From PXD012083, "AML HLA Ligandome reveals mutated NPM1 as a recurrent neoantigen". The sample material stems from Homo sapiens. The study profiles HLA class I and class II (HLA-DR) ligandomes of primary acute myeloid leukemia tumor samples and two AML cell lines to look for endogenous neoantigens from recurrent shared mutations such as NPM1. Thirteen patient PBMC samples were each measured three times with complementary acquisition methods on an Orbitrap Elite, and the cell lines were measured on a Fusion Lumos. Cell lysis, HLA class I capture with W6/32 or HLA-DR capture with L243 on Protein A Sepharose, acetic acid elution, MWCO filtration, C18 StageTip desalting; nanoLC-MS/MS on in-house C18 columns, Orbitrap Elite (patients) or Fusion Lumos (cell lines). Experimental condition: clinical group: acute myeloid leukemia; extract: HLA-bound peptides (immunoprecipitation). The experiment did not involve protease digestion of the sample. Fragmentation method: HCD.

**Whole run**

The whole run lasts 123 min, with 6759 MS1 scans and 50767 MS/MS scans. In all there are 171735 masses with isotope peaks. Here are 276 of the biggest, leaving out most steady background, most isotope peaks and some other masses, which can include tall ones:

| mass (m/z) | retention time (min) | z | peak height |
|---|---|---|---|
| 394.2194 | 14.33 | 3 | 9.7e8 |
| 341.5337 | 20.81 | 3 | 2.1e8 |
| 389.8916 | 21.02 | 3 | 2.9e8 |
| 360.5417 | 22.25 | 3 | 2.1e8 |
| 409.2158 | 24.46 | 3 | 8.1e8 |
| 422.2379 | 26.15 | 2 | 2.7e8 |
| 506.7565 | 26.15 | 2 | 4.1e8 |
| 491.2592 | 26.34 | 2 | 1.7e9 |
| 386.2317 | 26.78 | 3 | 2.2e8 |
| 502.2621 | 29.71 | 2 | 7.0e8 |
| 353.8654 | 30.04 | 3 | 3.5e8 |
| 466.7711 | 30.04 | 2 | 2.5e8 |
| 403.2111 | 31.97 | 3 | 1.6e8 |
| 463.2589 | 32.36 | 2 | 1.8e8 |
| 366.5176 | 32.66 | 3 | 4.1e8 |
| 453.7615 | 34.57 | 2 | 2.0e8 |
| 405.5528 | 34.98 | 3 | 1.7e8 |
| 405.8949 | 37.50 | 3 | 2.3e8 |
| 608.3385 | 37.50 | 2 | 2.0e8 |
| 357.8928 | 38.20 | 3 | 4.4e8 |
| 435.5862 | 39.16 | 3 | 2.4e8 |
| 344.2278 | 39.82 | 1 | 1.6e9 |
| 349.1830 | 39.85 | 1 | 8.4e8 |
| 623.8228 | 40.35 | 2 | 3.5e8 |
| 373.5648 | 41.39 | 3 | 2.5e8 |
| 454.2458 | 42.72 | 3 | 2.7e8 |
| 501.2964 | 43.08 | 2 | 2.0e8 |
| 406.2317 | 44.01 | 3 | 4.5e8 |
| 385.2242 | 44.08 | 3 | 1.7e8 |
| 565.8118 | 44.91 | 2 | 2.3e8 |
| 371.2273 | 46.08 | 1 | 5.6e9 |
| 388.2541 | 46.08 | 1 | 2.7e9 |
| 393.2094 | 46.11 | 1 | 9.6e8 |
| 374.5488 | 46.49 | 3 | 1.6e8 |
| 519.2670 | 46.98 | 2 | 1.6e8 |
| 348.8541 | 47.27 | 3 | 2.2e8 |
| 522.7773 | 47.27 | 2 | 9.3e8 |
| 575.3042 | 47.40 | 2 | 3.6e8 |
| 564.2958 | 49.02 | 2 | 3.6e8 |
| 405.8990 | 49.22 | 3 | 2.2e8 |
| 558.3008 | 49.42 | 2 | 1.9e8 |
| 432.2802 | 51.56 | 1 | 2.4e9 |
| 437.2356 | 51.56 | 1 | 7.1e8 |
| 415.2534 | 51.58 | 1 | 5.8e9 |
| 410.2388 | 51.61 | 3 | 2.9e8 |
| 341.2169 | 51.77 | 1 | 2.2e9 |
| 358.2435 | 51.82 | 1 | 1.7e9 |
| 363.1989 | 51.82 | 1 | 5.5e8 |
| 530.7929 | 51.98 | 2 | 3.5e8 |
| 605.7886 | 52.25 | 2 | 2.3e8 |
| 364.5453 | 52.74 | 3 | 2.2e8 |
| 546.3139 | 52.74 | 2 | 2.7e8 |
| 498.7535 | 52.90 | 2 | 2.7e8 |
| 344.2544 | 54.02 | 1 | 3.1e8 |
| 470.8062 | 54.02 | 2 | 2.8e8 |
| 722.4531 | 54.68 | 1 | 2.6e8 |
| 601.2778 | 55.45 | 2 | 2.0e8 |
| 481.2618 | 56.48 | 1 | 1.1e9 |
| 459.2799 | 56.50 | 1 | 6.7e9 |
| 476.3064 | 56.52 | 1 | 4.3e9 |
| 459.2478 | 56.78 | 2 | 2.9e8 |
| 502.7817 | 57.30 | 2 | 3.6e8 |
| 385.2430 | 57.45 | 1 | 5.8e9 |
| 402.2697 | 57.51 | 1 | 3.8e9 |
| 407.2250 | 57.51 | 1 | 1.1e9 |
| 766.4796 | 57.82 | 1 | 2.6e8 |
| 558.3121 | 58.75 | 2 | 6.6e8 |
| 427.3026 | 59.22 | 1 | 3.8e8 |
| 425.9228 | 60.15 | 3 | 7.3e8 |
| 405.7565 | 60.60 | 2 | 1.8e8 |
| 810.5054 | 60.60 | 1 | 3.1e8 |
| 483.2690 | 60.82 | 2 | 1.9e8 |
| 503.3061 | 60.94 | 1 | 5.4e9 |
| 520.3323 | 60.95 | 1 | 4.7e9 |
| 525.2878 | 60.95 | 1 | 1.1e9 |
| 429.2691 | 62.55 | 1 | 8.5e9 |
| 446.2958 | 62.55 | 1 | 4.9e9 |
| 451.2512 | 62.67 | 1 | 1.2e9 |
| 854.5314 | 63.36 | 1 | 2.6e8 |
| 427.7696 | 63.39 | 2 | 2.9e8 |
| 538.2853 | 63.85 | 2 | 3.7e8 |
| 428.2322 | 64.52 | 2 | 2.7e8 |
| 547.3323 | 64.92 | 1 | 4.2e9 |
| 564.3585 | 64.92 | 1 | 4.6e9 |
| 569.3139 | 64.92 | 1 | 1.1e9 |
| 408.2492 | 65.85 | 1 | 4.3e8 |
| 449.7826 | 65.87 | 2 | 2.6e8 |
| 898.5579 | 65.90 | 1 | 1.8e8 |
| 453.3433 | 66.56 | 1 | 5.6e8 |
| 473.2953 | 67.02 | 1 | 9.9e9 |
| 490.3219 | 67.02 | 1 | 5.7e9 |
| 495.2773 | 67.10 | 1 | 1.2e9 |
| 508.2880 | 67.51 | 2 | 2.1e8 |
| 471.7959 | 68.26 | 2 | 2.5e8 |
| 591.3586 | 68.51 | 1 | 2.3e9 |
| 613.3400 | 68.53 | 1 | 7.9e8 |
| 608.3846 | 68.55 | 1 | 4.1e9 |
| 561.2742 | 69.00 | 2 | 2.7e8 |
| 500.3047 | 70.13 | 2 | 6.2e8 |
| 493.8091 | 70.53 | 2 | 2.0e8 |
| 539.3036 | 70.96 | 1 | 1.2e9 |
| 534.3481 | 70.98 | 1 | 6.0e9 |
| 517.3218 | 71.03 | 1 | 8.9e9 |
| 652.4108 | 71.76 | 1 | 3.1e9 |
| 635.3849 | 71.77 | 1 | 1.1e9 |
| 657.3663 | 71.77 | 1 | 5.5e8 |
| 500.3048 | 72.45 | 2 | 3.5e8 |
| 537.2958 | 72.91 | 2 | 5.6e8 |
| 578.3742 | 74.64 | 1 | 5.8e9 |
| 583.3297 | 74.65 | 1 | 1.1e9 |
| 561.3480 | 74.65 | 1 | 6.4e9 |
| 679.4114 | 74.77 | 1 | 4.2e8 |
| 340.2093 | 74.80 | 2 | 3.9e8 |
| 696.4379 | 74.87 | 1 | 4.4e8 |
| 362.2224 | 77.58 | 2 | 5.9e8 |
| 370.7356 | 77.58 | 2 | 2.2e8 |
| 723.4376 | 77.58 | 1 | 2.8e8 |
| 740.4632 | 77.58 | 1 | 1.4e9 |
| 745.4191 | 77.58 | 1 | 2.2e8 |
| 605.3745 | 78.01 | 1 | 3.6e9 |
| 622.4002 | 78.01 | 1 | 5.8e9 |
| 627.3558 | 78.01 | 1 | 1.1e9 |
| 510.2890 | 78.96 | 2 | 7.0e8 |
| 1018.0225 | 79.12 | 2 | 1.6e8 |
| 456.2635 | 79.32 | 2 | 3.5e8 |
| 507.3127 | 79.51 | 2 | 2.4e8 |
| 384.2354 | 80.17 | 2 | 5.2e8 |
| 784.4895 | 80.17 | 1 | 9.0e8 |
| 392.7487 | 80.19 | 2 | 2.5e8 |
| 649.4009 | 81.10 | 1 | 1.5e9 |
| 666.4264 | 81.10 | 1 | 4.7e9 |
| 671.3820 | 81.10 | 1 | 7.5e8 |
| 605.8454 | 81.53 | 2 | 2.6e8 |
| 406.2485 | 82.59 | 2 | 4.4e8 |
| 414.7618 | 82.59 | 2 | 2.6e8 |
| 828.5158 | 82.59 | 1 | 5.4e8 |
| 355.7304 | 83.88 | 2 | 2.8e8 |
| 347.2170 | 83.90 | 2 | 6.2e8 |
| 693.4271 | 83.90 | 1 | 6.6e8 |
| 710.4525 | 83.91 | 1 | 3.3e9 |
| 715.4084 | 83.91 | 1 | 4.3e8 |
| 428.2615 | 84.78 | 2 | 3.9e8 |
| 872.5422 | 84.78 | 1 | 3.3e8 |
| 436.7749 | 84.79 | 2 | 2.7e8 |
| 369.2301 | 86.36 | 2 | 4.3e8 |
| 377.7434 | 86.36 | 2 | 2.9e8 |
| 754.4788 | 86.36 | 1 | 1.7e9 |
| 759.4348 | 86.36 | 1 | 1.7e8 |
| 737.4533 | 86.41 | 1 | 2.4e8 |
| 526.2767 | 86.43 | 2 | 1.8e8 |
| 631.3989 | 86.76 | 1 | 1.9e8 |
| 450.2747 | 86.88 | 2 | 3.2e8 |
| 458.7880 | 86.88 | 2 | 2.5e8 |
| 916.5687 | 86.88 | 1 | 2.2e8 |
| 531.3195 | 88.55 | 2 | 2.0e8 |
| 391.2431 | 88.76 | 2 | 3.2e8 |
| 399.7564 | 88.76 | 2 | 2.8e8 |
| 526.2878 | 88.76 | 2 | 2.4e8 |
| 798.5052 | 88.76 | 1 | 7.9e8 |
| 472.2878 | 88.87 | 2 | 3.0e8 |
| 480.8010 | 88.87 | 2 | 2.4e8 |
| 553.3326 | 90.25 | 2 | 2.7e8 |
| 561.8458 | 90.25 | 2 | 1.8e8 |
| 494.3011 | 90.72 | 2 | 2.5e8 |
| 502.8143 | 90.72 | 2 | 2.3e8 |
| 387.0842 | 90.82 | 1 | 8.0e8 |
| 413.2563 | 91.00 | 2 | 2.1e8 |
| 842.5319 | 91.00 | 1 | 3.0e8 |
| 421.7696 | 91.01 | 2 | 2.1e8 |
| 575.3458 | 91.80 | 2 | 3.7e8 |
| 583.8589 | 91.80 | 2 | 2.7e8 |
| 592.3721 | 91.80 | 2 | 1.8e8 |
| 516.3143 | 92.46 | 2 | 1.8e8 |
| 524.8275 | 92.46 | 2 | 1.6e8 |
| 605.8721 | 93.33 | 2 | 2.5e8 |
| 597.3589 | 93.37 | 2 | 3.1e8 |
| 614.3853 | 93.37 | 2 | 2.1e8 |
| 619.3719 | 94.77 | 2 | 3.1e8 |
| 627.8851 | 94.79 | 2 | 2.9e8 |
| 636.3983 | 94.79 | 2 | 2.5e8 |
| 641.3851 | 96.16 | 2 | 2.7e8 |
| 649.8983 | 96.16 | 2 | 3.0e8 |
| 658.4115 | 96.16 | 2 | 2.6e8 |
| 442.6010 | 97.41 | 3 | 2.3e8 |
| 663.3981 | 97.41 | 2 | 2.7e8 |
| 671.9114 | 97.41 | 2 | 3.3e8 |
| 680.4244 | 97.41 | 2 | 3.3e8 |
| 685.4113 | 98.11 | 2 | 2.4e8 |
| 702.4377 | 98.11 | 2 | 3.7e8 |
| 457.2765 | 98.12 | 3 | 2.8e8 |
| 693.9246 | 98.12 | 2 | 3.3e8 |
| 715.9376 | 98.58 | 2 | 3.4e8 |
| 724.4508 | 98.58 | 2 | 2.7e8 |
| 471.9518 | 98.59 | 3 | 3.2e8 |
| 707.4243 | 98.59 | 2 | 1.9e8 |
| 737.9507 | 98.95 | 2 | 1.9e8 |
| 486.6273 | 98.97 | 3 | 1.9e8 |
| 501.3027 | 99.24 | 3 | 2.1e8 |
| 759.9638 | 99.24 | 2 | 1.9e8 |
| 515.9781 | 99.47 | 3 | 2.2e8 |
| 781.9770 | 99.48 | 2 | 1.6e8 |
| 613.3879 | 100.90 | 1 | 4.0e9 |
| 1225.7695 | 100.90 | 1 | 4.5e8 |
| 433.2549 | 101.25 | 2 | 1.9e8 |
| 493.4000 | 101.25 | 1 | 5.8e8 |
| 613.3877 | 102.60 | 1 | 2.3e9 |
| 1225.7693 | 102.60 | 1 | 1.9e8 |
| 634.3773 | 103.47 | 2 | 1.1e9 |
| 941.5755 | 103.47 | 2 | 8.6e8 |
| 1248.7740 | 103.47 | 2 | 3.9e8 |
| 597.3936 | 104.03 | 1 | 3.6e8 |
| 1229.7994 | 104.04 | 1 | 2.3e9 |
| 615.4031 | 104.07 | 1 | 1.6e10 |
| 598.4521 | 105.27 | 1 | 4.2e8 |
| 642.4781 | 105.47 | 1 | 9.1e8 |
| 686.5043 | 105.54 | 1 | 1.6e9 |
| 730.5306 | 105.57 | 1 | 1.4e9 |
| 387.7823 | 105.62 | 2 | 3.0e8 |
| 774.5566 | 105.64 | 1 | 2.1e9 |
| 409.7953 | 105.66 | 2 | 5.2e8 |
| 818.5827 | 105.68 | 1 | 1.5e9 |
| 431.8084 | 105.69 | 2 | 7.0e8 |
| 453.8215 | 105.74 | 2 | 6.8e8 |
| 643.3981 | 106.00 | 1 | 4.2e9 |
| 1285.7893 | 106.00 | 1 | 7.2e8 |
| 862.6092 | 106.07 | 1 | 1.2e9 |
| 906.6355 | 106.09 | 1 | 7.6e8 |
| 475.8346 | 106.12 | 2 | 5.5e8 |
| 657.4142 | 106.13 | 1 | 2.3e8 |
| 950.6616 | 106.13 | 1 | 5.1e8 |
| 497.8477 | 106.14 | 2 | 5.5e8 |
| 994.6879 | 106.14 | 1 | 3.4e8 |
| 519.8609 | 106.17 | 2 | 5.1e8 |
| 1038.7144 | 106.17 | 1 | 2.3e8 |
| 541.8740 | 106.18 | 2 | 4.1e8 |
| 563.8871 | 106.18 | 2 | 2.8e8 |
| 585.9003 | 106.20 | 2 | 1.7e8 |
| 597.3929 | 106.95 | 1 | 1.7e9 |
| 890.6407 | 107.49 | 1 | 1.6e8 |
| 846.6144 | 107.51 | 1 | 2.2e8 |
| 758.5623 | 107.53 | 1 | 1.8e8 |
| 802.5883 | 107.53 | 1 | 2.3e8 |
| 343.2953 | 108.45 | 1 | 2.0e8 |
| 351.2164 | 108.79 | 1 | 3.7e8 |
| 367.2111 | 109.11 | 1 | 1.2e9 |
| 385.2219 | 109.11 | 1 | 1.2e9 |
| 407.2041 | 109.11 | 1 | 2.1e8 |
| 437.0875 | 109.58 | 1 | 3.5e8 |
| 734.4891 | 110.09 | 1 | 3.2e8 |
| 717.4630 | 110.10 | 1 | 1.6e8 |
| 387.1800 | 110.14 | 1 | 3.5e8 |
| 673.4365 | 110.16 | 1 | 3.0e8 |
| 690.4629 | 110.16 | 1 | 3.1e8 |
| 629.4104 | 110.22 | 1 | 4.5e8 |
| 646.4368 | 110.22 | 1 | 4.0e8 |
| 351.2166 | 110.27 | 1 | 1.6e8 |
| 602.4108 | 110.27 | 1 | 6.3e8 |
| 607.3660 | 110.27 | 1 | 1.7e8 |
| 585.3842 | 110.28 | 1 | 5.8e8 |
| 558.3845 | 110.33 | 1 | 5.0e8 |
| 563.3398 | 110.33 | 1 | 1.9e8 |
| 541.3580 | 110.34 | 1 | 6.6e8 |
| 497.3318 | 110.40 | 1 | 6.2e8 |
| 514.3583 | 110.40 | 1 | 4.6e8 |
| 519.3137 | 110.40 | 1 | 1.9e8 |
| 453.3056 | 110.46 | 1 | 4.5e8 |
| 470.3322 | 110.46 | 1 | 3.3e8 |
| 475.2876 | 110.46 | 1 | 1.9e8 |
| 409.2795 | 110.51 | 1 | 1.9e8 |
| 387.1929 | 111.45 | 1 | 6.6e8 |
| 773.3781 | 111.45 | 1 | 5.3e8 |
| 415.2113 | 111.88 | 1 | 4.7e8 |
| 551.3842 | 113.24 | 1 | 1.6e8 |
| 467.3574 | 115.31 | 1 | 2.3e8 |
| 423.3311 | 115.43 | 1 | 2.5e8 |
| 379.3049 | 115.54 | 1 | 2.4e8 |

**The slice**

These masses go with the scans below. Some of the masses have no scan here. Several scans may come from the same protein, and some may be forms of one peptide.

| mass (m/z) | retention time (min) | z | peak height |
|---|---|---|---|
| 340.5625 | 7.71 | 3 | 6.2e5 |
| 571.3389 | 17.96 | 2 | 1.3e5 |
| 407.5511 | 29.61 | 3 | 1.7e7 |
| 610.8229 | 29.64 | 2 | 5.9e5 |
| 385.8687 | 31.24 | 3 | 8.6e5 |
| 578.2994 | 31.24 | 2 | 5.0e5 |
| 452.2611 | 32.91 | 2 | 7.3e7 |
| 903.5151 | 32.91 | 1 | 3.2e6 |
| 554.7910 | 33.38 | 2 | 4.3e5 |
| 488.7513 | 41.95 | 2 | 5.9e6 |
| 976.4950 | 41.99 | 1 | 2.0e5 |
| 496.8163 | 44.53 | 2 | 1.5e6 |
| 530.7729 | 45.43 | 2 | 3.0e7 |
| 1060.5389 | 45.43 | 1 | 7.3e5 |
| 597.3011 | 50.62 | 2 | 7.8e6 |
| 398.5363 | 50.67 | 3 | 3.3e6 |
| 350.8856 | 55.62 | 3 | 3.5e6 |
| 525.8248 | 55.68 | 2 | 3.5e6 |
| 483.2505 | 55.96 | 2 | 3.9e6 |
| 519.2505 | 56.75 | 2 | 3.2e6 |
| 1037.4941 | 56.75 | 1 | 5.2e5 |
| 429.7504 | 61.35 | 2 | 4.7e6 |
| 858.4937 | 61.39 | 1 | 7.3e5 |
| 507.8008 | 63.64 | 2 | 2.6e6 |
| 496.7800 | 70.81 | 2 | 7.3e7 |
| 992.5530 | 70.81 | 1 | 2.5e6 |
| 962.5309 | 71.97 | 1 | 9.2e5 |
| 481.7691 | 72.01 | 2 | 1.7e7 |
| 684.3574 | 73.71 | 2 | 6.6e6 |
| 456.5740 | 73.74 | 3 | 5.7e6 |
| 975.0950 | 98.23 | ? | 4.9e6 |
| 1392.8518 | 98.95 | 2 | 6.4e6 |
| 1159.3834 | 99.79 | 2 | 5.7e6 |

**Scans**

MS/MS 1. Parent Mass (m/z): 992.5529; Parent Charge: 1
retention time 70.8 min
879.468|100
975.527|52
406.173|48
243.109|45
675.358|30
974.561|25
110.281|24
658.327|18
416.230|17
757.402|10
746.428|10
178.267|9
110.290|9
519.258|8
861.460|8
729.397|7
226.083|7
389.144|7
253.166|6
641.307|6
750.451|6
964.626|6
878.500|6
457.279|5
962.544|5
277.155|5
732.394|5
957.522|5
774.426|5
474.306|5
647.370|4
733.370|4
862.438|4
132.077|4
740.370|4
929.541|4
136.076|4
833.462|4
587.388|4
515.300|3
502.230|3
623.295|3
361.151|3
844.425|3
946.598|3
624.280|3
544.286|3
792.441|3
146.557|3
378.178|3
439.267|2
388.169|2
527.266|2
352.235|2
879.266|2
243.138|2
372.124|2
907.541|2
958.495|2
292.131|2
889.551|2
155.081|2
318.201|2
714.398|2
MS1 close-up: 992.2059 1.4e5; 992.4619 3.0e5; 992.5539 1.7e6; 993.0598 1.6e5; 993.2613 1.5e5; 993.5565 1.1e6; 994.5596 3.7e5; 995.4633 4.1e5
Peaks accounted for: y3 +VSL (318.20), y4 +R (474.31), y5 +L (587.39), y6 +Y (750.45), b2 +NQ (243.11), b3 +Y (406.17), b4 +L (519.26), b5 +R (675.36), b6 +V (774.43), b7 +S (861.46), y4-NH3 (457.28), b4-NH3 (502.23), b5-NH3 (658.33), b6-NH3 (757.40), b7-NH3 (844.43), a3 (378.18), a6 (746.43), a7 (833.46), p-NH3 (975.53), int YL (277.16), int QY (292.13), imm Y (136.08)
Shortlist:
  NQYLRVSL: very strong
From: Cell cycle progression protein 1 (CCPG1, Q9ULG6)

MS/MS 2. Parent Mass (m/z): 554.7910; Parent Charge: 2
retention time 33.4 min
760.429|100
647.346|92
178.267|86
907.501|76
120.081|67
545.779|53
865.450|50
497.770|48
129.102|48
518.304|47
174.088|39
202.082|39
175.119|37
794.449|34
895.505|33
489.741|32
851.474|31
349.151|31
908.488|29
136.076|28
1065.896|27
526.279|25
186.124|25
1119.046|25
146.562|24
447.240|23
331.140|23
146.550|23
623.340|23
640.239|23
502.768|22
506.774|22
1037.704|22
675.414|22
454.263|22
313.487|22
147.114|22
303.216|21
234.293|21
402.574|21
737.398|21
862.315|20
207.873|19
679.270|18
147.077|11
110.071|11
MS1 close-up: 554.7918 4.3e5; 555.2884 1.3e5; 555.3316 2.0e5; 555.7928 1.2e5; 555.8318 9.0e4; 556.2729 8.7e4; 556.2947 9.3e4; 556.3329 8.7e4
Peaks accounted for: y1 +R (175.12), y2 +K (303.22), y4 +SQ (518.30), y5 +E (647.35), y6 +L (760.43), y7 +F (907.50), y8²⁺ +S (497.77), b2 +NS (202.08), b3 +F (349.15), b3-H2O (331.14), a2 (174.09), p-H2O²⁺ (545.78), imm F (120.08)
Shortlist:
  NSFLESQKR: very strong
From: Serine/threonine-protein kinase TAO1 (TAOK1, Q7L7X3)

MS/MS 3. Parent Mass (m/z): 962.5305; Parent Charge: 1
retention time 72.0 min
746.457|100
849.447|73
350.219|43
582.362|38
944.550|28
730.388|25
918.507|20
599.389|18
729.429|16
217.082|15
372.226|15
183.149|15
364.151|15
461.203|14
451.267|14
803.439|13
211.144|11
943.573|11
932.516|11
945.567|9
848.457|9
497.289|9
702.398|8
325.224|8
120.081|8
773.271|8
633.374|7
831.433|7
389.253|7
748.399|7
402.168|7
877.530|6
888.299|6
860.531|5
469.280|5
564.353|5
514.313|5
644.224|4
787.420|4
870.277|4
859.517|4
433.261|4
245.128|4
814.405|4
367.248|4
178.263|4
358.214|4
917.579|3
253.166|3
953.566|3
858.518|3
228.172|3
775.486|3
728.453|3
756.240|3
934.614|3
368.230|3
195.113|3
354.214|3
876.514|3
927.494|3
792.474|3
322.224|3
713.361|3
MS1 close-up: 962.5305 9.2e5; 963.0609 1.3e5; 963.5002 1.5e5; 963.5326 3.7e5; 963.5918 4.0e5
Peaks accounted for: y3 +RTL (389.25), y5 +PI (599.39), y6 +F (746.46), b2 +SE (217.08), b3 +F (364.15), b4 +P (461.20), b6 +IR (730.39), b7 +T (831.43), y5-NH3 (582.36), y6-H2O (728.45), y6-NH3 (729.43), b6-NH3 (713.36), b7-NH3 (814.41), a6 (702.40), a7 (803.44), int FPI (358.21), int PIR (367.25), int FPIR (514.31), imm F (120.08)
Shortlist:
  SEFPIRTL: very strong
From: Cytoskeleton-associated protein 5 (CKAP5, Q14008)

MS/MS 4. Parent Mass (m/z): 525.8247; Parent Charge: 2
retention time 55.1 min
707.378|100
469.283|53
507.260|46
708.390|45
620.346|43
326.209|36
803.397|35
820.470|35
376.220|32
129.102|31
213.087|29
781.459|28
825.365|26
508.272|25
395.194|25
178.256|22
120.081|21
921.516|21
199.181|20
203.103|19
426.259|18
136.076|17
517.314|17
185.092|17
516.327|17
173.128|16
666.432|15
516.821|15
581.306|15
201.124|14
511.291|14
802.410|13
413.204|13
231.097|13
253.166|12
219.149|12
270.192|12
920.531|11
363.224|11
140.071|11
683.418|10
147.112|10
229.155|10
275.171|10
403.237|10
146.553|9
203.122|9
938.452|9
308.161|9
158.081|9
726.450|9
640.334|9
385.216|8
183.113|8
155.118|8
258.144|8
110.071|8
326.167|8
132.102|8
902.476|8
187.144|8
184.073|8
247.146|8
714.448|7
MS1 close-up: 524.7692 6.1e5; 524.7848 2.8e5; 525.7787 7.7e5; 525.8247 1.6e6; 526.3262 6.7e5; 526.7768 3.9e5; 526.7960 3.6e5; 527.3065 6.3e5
Peaks accounted for: y1 +L (132.10), y2 +P (229.16), y3 +P (326.21), y6 +ALR (666.43), y7 +D (781.46), y8²⁺ +R (469.28), b2 +IR (270.19), b3 +D (385.22), b6²⁺ +ALR (363.22), y8-NH3 (920.53), b2-NH3 (253.17), b7-NH3²⁺ (403.24), p-H2O²⁺ (516.82), p-NH3²⁺ (517.31)
Shortlist:
  IRDALRPPL: very strong
From: Cytoskeleton-associated protein 5 (CKAP5, Q14008)

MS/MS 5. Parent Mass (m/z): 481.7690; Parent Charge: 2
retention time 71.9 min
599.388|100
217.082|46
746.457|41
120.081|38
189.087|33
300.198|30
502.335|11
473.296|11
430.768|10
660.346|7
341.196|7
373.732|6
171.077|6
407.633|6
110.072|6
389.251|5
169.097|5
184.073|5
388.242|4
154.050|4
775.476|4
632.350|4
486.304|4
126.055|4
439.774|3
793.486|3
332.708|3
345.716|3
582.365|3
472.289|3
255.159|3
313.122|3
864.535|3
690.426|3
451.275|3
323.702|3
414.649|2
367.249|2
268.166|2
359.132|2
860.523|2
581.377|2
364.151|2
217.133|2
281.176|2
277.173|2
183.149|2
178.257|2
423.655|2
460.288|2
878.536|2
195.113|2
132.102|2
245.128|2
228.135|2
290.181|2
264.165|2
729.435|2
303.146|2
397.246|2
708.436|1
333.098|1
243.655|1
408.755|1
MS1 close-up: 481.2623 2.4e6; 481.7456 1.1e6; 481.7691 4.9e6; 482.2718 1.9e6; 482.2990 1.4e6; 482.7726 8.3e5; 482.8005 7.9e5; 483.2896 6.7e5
The same neutral mass as scan 3, in a different charge state and at about the same time. Recurring here: scan 3's b2, b3, y3, y5 and y6.
Peaks accounted for: y1 +L (132.10), y3 +RT (389.25), y4 +I (502.34), y5 +P (599.39), y5²⁺ (300.20), y6 +F (746.46), y6²⁺ (373.73), b2 +SE (217.08), b3 +F (364.15), y5-H2O (581.38), y5-NH3 (582.37), y6-NH3 (729.44), a2 (189.09), int FP-CO (217.13), int FP (245.13), int PIR (367.25), imm F (120.08)
Shortlist:
  SEFPIRTL: very strong
From: Cytoskeleton-associated protein 5 (CKAP5, Q14008)

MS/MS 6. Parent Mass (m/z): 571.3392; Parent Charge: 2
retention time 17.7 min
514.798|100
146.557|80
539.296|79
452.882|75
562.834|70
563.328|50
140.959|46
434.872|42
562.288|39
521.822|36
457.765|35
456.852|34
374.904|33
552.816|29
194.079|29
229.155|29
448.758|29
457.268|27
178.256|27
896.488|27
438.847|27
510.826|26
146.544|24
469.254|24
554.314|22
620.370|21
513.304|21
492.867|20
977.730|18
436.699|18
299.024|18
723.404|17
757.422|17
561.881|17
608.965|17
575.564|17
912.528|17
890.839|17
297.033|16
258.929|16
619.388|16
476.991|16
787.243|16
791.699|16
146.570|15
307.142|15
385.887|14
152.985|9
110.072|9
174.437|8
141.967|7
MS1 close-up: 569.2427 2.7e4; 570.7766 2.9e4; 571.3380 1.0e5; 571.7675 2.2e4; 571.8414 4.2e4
Peaks accounted for: no assignments
Shortlist: no confident match

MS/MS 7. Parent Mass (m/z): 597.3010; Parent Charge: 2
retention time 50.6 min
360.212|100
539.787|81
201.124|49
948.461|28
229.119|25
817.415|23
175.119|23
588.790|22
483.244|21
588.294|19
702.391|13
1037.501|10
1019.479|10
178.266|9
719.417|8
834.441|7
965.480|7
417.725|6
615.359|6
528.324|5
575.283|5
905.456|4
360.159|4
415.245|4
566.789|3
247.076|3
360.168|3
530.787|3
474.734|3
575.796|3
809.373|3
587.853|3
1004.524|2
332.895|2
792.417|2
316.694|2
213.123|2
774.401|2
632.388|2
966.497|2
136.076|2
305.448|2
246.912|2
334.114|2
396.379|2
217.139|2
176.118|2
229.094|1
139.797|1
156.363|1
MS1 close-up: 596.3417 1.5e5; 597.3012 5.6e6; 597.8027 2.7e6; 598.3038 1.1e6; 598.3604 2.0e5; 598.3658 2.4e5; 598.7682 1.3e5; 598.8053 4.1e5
Peaks accounted for: y1 +R (175.12), y5 (632.39), y5²⁺ (316.69), y6 +S (719.42), y6²⁺ (360.21), y7 +D (834.44), y7²⁺ (417.73), y8 +M (965.48), y8²⁺ (483.24), y9²⁺ +I (539.79), b2 +DI (229.12), b3 +M (360.16), b9 (1019.48), y3-NH3 (415.25), y4-NH3 (528.32), y5-NH3 (615.36), y6-NH3 (702.39), y7-NH3 (817.42), y8-NH3 (948.46), y8-NH3²⁺ (474.73), y9-H2O²⁺ (530.79), a2 (201.12), p-H2O²⁺ (588.29), p-NH3²⁺ (588.79), int MD (247.08)
Shortlist:
  DIMDSSLTRR: very strong
From: Farnesyl pyrophosphate synthase (FDPS, P14324)

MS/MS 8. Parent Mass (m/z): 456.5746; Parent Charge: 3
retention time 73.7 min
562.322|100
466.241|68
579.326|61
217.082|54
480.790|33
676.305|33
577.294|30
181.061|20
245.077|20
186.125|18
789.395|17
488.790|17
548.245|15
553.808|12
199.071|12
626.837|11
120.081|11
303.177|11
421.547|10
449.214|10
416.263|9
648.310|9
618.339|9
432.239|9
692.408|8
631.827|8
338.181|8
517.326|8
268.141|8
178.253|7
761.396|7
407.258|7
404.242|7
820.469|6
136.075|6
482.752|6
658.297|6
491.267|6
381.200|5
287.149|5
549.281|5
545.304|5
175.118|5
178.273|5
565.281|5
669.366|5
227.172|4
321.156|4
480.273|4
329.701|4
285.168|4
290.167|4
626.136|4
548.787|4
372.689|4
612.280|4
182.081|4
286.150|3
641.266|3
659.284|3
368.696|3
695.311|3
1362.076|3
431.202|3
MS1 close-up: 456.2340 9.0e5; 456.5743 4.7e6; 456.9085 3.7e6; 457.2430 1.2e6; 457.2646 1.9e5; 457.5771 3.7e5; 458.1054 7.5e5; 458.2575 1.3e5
Peaks accounted for: y1 +Y (182.08), y2 +R (338.18), y3 +Q (466.24), y4 +I (579.33), y4²⁺ (290.17), y5 +I (692.41), y6 +Q (820.47), y7²⁺ +R (488.79), y8²⁺ +F (562.32), y9²⁺ +E (626.84), b2 +DE (245.08), b4 +FR (548.25), b5 +Q (676.31), b6 +I (789.40), y2-NH3 (321.16), y3-NH3 (449.21), y7-NH3²⁺ (480.27), y8-NH3²⁺ (553.81), b5-H2O (658.30), b5-NH3 (659.28), a2 (217.08), a5 (648.31), a6 (761.40), int RQ (285.17), int FRQ (432.24), imm F (120.08), imm Y (136.08)
Shortlist:
  DEFRQIIQRY: very strong
From: Cell cycle progression protein 1 (CCPG1, Q9ULG6)

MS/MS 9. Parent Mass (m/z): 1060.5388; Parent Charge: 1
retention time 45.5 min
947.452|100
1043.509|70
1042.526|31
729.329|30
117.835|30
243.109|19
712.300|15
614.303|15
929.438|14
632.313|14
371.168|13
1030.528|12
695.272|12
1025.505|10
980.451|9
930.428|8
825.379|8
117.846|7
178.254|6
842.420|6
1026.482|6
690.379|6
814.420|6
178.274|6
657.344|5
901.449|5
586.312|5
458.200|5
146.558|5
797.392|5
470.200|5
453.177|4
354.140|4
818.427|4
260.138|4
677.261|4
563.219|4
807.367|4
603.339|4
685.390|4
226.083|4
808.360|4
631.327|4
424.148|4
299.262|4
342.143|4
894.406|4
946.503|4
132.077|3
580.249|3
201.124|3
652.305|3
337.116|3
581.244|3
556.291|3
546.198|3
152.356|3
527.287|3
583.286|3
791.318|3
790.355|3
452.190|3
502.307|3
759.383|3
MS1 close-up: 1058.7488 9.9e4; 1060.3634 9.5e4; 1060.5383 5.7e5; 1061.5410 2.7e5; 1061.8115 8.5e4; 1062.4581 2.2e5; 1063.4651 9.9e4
Peaks accounted for: y5 (603.34), y6 +S (690.38), y7 +Q (818.43), y8 +Q (946.50), b2 +NQ (243.11), b3 +Q (371.17), b4 +S (458.20), b5 +R (614.30), b6 +D (729.33), b7 +L (842.42), b8 +S (929.44), y2-H2O (201.12), y5-NH3 (586.31), b6-NH3 (712.30), b7-NH3 (825.38), a7 (814.42), a8 (901.45), p-H2O (1042.53), p-NH3 (1043.51)
Shortlist:
  NQQSRDLSL: very strong
From: E3 ubiquitin-protein ligase UBR5 (UBR5, O95071)

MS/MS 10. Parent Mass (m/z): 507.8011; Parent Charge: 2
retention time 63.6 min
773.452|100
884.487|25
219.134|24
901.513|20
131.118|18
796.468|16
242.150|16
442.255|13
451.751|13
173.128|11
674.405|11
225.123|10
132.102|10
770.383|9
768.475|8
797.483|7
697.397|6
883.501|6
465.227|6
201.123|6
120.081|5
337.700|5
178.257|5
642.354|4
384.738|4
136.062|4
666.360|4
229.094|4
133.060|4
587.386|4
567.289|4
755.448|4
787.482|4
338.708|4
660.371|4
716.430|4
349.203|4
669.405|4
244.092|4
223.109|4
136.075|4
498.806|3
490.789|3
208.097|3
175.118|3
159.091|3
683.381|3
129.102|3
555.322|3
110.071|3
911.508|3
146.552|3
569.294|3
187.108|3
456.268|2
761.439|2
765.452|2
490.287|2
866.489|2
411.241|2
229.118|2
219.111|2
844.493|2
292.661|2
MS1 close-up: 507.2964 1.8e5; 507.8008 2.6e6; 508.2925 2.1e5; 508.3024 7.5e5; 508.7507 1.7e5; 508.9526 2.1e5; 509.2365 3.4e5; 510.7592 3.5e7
Peaks accounted for: y1 +L (132.10), y2 +S (219.13), y5 +RIV (587.39), y6 +E (716.43), y7 +G (773.45), y8 +Q (901.51), b2 +LQ (242.15), b5²⁺ +GER (292.66), b6 +I (697.40), b6²⁺ (349.20), b7 +V (796.47), b8 +S (883.50), b8²⁺ (442.26), y2-H2O (201.12), y7-H2O (755.45), y8-NH3 (884.49), b2-NH3 (225.12), b5-NH3 (567.29), a6 (669.41), a7 (768.48), int VS (187.11)
Shortlist:
  LQGERIVSL: very strong
From: E3 ubiquitin-protein ligase UBR5 (UBR5, O95071)

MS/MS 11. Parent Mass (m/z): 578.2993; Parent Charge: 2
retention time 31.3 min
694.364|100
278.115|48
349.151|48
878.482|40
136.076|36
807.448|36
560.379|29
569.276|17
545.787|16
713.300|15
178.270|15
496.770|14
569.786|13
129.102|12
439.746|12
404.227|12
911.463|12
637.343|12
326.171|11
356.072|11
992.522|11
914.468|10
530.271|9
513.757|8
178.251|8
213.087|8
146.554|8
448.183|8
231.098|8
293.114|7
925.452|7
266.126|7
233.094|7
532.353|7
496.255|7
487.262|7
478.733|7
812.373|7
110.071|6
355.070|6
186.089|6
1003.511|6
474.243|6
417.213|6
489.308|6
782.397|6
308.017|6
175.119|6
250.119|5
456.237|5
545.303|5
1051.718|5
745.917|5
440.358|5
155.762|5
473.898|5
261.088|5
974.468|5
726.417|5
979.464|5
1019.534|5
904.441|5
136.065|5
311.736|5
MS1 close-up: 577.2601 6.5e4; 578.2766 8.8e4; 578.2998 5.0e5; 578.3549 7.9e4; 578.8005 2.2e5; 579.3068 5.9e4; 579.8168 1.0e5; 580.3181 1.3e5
Peaks accounted for: y1 +R (175.12), y5 (637.34), y6 +G (694.36), y7 +I (807.45), y7²⁺ (404.23), y8 +A (878.48), y8²⁺ (439.75), y9 +N (992.52), y9²⁺ (496.77), b2 +YN (278.12), b3 +A (349.15), b2-NH3 (261.09), a2 (250.12), p-NH3²⁺ (569.79), int NA (186.09), imm Y (136.08)
Shortlist:
  YNAIGGKYNR: very strong
From: Farnesyl pyrophosphate synthase (FDPS, P14324)

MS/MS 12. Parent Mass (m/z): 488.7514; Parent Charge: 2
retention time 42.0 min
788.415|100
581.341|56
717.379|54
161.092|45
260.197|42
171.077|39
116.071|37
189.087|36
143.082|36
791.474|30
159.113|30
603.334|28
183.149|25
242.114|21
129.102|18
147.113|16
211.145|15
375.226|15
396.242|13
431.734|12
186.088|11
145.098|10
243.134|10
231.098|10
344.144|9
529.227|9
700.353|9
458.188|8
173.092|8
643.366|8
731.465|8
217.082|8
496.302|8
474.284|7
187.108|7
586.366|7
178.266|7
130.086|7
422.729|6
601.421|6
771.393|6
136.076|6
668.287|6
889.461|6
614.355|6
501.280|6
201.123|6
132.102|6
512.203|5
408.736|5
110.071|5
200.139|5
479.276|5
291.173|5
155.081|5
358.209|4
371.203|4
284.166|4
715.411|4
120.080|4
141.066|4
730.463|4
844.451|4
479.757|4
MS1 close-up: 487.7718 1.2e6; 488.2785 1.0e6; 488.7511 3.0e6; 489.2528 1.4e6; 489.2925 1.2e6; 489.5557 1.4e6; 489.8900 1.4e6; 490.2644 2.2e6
Peaks accounted for: y1 +K (147.11), y2 +L (260.20), y3 +D (375.23), y5 +ID (603.33), y6 +N (717.38), y7 +A (788.42), y8 +T (889.46), b2 +ST (189.09), y1-H2O (129.10), y1-NH3 (130.09), y6-NH3 (700.35), y7-NH3 (771.39), b2-H2O (171.08), b3-H2O (242.11), a2 (161.09), int TA-CO (145.10), int TA-H2O (155.08), int TA (173.09), int AN (186.09), int IDD (344.14), int NIDD (458.19)
Shortlist:
  STANIDDLK: very strong
From: Cytoskeleton-associated protein 5 (CKAP5, Q14008)

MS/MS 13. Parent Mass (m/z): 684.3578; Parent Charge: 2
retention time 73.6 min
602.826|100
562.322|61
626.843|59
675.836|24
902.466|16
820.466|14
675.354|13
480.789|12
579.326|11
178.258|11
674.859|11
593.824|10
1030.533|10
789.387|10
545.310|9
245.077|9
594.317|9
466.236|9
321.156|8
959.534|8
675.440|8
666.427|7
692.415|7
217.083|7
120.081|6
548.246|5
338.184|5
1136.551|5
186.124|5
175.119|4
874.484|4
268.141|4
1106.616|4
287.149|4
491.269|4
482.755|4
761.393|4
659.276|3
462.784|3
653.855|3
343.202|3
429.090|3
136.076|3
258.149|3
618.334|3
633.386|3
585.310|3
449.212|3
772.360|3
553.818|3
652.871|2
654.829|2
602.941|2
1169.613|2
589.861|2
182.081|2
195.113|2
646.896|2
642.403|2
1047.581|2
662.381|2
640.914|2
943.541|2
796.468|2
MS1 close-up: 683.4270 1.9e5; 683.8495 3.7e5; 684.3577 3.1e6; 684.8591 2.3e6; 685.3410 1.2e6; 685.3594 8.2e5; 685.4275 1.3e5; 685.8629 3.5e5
Same neutral mass as scan 8, at another charge and at about the same time. Shared peaks include scan 8's y1, y2, y3, y4, y5, y6, y8²⁺ and y9²⁺.
Peaks accounted for: y1 +Y (182.08), y2 +R (338.18), y3 +Q (466.24), y4 +I (579.33), y5 +I (692.42), y6 +Q (820.47), y8²⁺ +FR (562.32), y9²⁺ +E (626.84), b2 +DE (245.08), b4 +FR (548.25), b6 +QI (789.39), b7 +I (902.47), b8 +Q (1030.53), b9²⁺ +R (593.82), y2-NH3 (321.16), y3-NH3 (449.21), y7-NH3 (959.53), y8-NH3 (1106.62), y9-NH3²⁺ (618.33), b5-NH3 (659.28), b6-NH3 (772.36), b9-NH3 (1169.61), b9-NH3²⁺ (585.31), a2 (217.08), a6 (761.39), a7 (874.48), p-H2O²⁺ (675.35), p-NH3²⁺ (675.84), imm F (120.08), imm Y (136.08)
Shortlist:
  DEFRQIIQRY: very strong
From: Cell cycle progression protein 1 (CCPG1, Q9ULG6)

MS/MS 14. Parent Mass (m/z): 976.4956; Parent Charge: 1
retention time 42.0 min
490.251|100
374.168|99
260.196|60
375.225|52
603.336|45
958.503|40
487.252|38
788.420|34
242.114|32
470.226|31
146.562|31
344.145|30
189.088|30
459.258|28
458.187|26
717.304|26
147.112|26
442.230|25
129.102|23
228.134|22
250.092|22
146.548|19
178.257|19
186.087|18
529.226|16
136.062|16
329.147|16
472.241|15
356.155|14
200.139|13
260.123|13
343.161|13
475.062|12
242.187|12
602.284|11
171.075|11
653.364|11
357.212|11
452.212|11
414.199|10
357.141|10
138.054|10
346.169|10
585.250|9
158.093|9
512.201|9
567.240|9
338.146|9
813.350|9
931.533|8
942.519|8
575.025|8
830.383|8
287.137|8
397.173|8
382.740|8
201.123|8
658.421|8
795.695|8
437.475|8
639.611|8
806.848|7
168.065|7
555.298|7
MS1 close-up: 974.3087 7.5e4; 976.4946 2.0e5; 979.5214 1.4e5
Same neutral mass as scan 12, in a different charge state and at about the same time. Recurring here: that scan's b2, y1, y2, y3, y5 and y7.
Peaks accounted for: y1 +K (147.11), y2 +L (260.20), y3 +D (375.23), y4 +D (490.25), y5 +I (603.34), y7 +AN (788.42), b2 +ST (189.09), b3 +A (260.12), b4 +N (374.17), b5 +I (487.25), b6 +D (602.28), b7 +D (717.30), b8 +L (830.38), y1-H2O (129.10), y2-H2O (242.19), y3-H2O (357.21), y4-H2O (472.24), b4-H2O (356.16), b4-NH3 (357.14), b5-NH3 (470.23), b6-NH3 (585.25), b8-NH3 (813.35), a5 (459.26), int AN-CO (158.09), int AN (186.09), int NI-CO (200.14), int NI (228.13), int TAN (287.14), int NID (343.16), int IDD (344.15), int ANID (414.20), int NIDD (458.19)
Shortlist:
  STANIDDLK: very strong
From: Cytoskeleton-associated protein 5 (CKAP5, Q14008)

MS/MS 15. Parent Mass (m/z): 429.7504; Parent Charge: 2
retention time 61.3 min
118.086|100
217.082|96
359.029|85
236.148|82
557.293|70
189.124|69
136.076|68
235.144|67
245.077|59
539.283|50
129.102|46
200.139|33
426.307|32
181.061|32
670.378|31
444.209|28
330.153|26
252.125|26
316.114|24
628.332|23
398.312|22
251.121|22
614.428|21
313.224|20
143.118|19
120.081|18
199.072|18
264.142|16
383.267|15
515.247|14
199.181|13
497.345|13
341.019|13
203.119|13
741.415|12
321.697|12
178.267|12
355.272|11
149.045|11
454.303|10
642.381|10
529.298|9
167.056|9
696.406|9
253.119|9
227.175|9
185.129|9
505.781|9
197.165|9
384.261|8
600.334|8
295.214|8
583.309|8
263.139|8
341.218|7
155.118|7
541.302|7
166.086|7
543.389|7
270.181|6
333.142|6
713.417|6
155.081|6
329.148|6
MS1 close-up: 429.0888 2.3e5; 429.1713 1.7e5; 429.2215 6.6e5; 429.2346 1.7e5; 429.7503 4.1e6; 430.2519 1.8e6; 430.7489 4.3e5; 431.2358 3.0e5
Peaks accounted for: y1 +V (118.09), y2 +A (189.12), y5 +KLI (543.39), y6 +A (614.43), b2 +DE (245.08), b3 +A (316.11), b4 +K (444.21), b5 +L (557.29), b6 +I (670.38), b7 +A (741.42), b5-H2O (539.28), a2 (217.08), a5 (529.30), a6 (642.38), a7 (713.42), int AKL (313.22), int KLI (355.27), int AKLI (426.31)
Shortlist:
  DEAKLIAV: very strong
From: Cytoskeleton-associated protein 5 (CKAP5, Q14008)

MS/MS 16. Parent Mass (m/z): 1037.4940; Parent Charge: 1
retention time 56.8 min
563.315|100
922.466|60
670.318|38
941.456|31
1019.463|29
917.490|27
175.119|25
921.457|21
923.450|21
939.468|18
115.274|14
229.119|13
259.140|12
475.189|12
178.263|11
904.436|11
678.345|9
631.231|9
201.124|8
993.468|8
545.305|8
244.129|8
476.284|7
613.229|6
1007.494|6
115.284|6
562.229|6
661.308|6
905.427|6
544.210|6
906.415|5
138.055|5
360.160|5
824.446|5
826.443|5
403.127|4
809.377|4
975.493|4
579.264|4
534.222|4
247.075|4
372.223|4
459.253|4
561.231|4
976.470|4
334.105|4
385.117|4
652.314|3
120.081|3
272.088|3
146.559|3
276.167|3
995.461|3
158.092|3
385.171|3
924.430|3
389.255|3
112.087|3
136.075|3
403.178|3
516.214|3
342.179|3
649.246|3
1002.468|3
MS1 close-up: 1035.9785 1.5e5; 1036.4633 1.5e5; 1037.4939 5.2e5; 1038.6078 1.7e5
Compared with scan 7, this peptide measures about 156.10 Da lighter. The peaks in common include that scan's b2, b3 and y1. Shifted by that mass: that scan's y5 to 476.28 (y4 here), y6 to 563.32 (y5 here), y7 to 678.35 (y6 here), y8 to 809.38 (y7 here).
Peaks accounted for: y1 +R (175.12), y2 +T (276.17), y3 +L (389.26), y4 +S (476.28), y5 +S (563.32), y6 +D (678.35), y7 +M (809.38), y8 +I (922.47), b2 +DI (229.12), b3 +M (360.16), b4 +D (475.19), b6 +SS (649.25), y4-NH3 (459.25), y5-H2O (545.31), y6-NH3 (661.31), y8-NH3 (905.43), b5-H2O (544.21), b6-H2O (631.23), a2 (201.12), int MD (247.08), int MDS (334.11), imm R-NH3 (112.09)
Shortlist:
  DIMDSSLTR: very strong
From: Farnesyl pyrophosphate synthase (FDPS, P14324)

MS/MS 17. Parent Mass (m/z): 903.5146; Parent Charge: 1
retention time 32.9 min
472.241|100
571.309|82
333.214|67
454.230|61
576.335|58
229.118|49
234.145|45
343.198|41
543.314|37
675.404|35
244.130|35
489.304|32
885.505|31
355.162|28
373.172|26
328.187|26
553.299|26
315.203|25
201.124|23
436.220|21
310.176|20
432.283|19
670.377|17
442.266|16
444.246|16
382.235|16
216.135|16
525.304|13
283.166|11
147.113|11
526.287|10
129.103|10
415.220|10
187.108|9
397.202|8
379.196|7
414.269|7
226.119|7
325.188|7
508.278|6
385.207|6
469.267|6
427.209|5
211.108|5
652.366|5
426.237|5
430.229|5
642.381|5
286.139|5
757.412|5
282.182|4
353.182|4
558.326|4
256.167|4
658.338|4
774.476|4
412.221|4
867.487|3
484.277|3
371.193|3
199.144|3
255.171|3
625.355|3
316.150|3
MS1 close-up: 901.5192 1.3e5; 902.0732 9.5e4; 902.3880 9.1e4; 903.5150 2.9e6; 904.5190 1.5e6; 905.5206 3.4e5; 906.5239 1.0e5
Peaks accounted for: y1 +K (147.11), y2 +S (234.15), y3 +V (333.21), y4 +V (432.28), y5 +G (489.30), y6 +S (576.34), y7 +V (675.40), y8 +V (774.48), b2 +EV (229.12), b3 +V (328.19), b4 +S (415.22), b5 +G (472.24), b6 +V (571.31), b7 +V (670.38), b8 +S (757.41), y1-H2O (129.10), y2-H2O (216.14), y3-H2O (315.20), y4-H2O (414.27), y6-H2O (558.33), b5-H2O (454.23), b6-H2O (553.30), b7-H2O (652.37), a2 (201.12), a5 (444.25), a6 (543.31), a7 (642.38), p-H2O (885.51), int VS (187.11), int VV (199.14), int VSG-H2O (226.12), int VSG (244.13), int GVV (256.17), int VVSG (343.20)
Shortlist:
  EVVSGVVSK: very strong
From: Cytoskeleton-associated protein 5 (CKAP5, Q14008)

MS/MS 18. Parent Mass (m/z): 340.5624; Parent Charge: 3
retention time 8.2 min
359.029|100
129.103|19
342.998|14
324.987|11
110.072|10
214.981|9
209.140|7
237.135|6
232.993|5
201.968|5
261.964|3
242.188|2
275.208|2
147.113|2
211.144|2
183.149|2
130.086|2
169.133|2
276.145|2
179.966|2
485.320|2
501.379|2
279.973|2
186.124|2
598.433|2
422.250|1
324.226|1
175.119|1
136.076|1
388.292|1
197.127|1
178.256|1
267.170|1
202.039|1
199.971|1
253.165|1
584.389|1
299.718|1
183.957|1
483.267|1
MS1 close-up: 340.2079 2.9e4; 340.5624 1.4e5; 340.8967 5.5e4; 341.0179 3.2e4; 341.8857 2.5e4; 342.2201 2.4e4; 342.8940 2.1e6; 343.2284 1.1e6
Peaks accounted for: y1 +K (147.11), y2 +K (275.21), y3 +L (388.29), y4 +L (501.38), y5 +P (598.43), y5²⁺ (299.72), b2 +HV (237.14), b4 +GK (422.25), y1-H2O (129.10), y1-NH3 (130.09), b3-H2O (276.15), a2 (209.14), imm H (110.07)
Shortlist:
  HVGKPLLKK: very strong
From: Protein FAM98A (FAM98A, Q8NCA5)

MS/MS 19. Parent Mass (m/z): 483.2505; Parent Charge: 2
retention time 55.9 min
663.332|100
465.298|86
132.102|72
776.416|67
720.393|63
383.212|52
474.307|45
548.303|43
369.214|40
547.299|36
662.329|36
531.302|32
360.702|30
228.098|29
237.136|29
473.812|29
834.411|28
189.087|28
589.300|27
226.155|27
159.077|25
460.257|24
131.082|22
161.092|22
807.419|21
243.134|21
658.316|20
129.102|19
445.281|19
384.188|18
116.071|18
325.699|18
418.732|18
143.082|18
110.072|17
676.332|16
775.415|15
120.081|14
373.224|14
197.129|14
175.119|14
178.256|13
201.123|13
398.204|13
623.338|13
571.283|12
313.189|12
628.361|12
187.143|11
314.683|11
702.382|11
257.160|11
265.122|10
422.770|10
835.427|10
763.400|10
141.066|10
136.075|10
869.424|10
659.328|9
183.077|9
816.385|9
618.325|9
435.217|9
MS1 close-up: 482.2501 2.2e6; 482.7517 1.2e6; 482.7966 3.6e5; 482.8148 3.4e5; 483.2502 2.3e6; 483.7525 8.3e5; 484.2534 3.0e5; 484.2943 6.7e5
Peaks accounted for: y1 +L (132.10), y5 (623.34), y6 +P (720.39), y6²⁺ (360.70), y7 +S (807.42), b2 +AS (159.08), b6 (618.33), b8 +SE (834.41), y2-H2O (243.13), y6-H2O (702.38), b2-H2O (141.07), b3-H2O (228.10), b8-H2O (816.39), a2 (131.08), int SPK (313.19), int PKF (373.22), int SPKF (460.26), int PKFSE (589.30), imm F (120.08)
Shortlist:
  ASSPKFSEL: very strong
From: Cytoskeleton-associated protein 5 (CKAP5, Q14008)

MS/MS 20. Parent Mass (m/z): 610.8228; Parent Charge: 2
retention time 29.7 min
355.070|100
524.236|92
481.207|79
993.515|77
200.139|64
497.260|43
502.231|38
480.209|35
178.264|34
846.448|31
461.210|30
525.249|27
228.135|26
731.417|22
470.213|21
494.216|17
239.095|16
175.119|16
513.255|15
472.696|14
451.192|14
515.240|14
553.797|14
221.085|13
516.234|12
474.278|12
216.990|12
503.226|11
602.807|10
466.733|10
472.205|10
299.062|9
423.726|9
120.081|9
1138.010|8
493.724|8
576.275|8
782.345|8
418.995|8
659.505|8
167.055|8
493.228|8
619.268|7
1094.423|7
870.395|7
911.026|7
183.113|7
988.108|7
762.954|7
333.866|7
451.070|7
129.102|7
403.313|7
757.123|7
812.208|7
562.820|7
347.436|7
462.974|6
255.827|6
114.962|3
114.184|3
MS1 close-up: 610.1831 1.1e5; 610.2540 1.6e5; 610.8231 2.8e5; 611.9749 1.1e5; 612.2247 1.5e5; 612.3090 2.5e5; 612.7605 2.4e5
Peaks accounted for: y1 +R (175.12), y4 +GNK (474.28), y6 +EK (731.42), y7 +D (846.45), y7²⁺ (423.73), y8 +F (993.52), y8²⁺ (497.26), y9²⁺ +I (553.80), b2 +NI (228.14), b5 +FDE (619.27), a2 (200.14), imm F (120.08)
Shortlist:
  NIFDEKGNKR: very strong
From: Cell cycle progression protein 1 (CCPG1, Q9ULG6)

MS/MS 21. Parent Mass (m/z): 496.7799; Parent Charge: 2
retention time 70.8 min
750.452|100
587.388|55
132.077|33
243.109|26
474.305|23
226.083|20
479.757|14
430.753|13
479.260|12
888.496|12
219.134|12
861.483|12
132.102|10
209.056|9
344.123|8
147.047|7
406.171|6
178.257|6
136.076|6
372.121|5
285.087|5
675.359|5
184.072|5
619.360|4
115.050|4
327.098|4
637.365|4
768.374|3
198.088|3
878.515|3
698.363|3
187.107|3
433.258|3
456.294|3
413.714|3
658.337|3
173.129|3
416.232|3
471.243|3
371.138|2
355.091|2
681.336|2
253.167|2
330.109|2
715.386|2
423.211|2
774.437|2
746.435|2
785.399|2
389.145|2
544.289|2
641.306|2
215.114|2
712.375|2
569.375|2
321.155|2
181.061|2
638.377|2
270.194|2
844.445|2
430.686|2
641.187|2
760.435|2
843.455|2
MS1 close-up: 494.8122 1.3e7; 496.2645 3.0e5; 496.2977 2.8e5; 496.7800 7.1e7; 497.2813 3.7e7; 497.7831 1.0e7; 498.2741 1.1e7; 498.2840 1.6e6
Same neutral mass as scan 1, at another charge and at about the same time. Recurring here: scan 1's b2, b3, b5, y4, y5 and y6.
Peaks accounted for: y1 +L (132.10), y2 +S (219.13), y4 +RV (474.31), y5 +L (587.39), y6 +Y (750.45), y7 +Q (878.52), b2 +NQ (243.11), b3 +Y (406.17), b5 +LR (675.36), y4-H2O (456.29), y5-H2O (569.38), y7-NH3 (861.48), y7-H2O²⁺ (430.75), b2-NH3 (226.08), b3-NH3 (389.15), b5-NH3 (658.34), b7-H2O (843.46), a2 (215.11), int VS (187.11), int LR (270.19), int YLR (433.26), imm Y (136.08)
Shortlist:
  NQYLRVSL: very strong
From: Cell cycle progression protein 1 (CCPG1, Q9ULG6)

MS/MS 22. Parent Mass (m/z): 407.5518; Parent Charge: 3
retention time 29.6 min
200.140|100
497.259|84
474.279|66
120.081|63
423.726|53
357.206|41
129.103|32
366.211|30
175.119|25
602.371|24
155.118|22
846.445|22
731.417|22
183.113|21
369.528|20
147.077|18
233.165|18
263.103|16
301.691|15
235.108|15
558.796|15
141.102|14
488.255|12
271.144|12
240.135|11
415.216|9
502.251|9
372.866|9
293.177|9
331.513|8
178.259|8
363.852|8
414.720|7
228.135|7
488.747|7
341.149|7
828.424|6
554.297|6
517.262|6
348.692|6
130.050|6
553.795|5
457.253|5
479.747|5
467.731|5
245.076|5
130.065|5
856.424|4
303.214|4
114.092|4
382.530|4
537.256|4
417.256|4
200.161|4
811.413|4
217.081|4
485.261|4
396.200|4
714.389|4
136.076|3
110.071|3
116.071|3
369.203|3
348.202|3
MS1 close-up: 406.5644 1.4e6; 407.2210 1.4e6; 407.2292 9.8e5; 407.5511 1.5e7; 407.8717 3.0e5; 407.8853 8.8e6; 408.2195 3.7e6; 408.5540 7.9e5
The same neutral mass as scan 20, in a different charge state and at about the same time. Shared peaks include that scan's b2, y1, y4, y6, y7, y7²⁺ and y8²⁺.
Peaks accounted for: y1 +R (175.12), y2 +K (303.21), y3 +N (417.26), y4 +G (474.28), y5 +K (602.37), y5²⁺ (301.69), y6 +E (731.42), y6²⁺ (366.21), y7 +D (846.45), y7²⁺ (423.73), y8²⁺ +F (497.26), b2 +NI (228.14), y4-NH3 (457.25), y5-NH3²⁺ (293.18), y6-NH3 (714.39), y6-H2O²⁺ (357.21), y7-H2O²⁺ (414.72), y7-NH3²⁺ (415.22), y8-H2O²⁺ (488.26), y8-NH3²⁺ (488.75), a2 (200.14), int DE-CO (217.08), int FD-CO (235.11), int DE (245.08), int FD (263.10), imm F (120.08)
Shortlist:
  NIFDEKGNKR: very strong
From: Cell cycle progression protein 1 (CCPG1, Q9ULG6)

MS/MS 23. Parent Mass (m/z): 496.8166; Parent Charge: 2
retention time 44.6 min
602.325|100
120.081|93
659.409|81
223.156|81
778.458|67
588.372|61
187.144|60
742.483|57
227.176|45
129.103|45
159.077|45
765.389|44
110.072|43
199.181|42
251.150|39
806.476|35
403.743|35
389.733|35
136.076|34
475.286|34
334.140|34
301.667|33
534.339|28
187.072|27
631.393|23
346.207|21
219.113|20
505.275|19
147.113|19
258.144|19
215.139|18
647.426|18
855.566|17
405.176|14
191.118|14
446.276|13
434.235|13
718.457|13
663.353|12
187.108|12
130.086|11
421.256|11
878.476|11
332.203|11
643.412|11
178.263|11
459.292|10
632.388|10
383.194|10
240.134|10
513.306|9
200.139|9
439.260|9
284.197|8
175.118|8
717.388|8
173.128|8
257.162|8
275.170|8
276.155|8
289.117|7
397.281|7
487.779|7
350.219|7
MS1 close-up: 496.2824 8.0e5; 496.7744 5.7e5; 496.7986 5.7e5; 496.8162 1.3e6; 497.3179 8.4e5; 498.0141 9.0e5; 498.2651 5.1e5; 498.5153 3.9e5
Peaks accounted for: y1 +K (147.11), y2 +Q (275.17), y3 +A (346.21), y4 +I (459.29), y6 +AL (643.41), y7 +V (742.48), y8 +I (855.57), b2 +HI (251.15), b3 +V (350.22), b4 +A (421.26), b5 +L (534.34), b6 +I (647.43), b7 +A (718.46), y1-H2O (129.10), y1-NH3 (130.09), y2-H2O (257.16), y2-NH3 (258.14), b3-H2O (332.20), a2 (223.16), int IVA (284.20), int IVAL (397.28), imm H (110.07)
Shortlist:
  HIVALIAQK: very strong
From: Cytoskeleton-associated protein 5 (CKAP5, Q14008)
Apparently also in the isolation window: DAFALAKEK [z=2] - b2 (187.07), y2 (276.16), b3 (334.14), b4 (405.18), y4 (475.29), y5 (588.37), y6 (659.41), b7 (717.39), y7 (806.48)

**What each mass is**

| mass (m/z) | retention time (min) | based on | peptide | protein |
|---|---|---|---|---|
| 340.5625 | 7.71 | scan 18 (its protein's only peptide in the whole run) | HVGKPLLKK | FAM98A (rests on one peptide) |
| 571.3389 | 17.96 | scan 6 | not assigned | - |
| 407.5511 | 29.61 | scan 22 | NIFDEKGNKR | CCPG1 |
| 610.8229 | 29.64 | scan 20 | NIFDEKGNKR | CCPG1 |
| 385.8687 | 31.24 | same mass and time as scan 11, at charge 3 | YNAIGGKYNR | FDPS |
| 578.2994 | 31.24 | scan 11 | YNAIGGKYNR | FDPS |
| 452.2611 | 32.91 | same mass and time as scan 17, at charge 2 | EVVSGVVSK | CKAP5 |
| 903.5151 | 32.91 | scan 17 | EVVSGVVSK | CKAP5 |
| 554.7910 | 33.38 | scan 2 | NSFLESQKR | TAOK1 |
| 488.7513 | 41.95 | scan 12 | STANIDDLK | CKAP5 |
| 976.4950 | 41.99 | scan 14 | STANIDDLK | CKAP5 |
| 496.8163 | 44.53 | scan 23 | HIVALIAQK | CKAP5 |
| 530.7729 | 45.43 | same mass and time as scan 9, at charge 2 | NQQSRDLSL | UBR5 |
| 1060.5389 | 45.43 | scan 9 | NQQSRDLSL | UBR5 |
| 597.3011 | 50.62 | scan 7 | DIMDSSLTRR | FDPS |
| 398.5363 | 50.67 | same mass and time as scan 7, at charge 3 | DIMDSSLTRR | FDPS |
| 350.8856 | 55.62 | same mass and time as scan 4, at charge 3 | IRDALRPPL | CKAP5 |
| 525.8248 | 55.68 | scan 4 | IRDALRPPL | CKAP5 |
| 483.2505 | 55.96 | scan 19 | ASSPKFSEL | CKAP5 |
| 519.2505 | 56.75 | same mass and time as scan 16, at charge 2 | DIMDSSLTR | FDPS |
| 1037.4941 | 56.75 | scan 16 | DIMDSSLTR | FDPS |
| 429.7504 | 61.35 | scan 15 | DEAKLIAV | CKAP5 |
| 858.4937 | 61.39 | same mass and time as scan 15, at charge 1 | DEAKLIAV | CKAP5 |
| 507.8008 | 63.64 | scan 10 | LQGERIVSL | UBR5 |
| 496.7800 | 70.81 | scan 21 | NQYLRVSL | CCPG1 |
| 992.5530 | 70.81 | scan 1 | NQYLRVSL | CCPG1 |
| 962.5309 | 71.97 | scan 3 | SEFPIRTL | CKAP5 |
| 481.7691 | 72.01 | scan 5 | SEFPIRTL | CKAP5 |
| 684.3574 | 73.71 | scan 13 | DEFRQIIQRY | CCPG1 |
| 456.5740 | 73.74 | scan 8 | DEFRQIIQRY | CCPG1 |
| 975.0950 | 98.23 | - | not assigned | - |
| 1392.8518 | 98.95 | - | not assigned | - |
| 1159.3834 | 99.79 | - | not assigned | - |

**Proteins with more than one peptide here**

- Scans 1, 8, 13, 20, 21 and 22: 3 peptides of Cell cycle progression protein 1 (CCPG1, Q9ULG6). These scans cover residues 307-314, 542-551 and 654-663 of its 757 residues.
- Scans 3, 4, 5, 12, 14, 15, 17, 19 and 23: 7 peptides of Cytoskeleton-associated protein 5 (CKAP5, Q14008). These scans cover residues 88-96, 182-189, 195-203, 663-671, 1700-1708, 1753-1760 and 2013-2021 of its 2032 residues.
- Scans 7, 11 and 16: 3 peptides of Farnesyl pyrophosphate synthase (FDPS, P14324). These scans cover residues 117-126 and 170-179 of its 419 residues.
- Scans 9 and 10: 2 peptides of E3 ubiquitin-protein ligase UBR5 (UBR5, O95071). These scans cover residues 468-476 and 2234-2242 of its 2799 residues.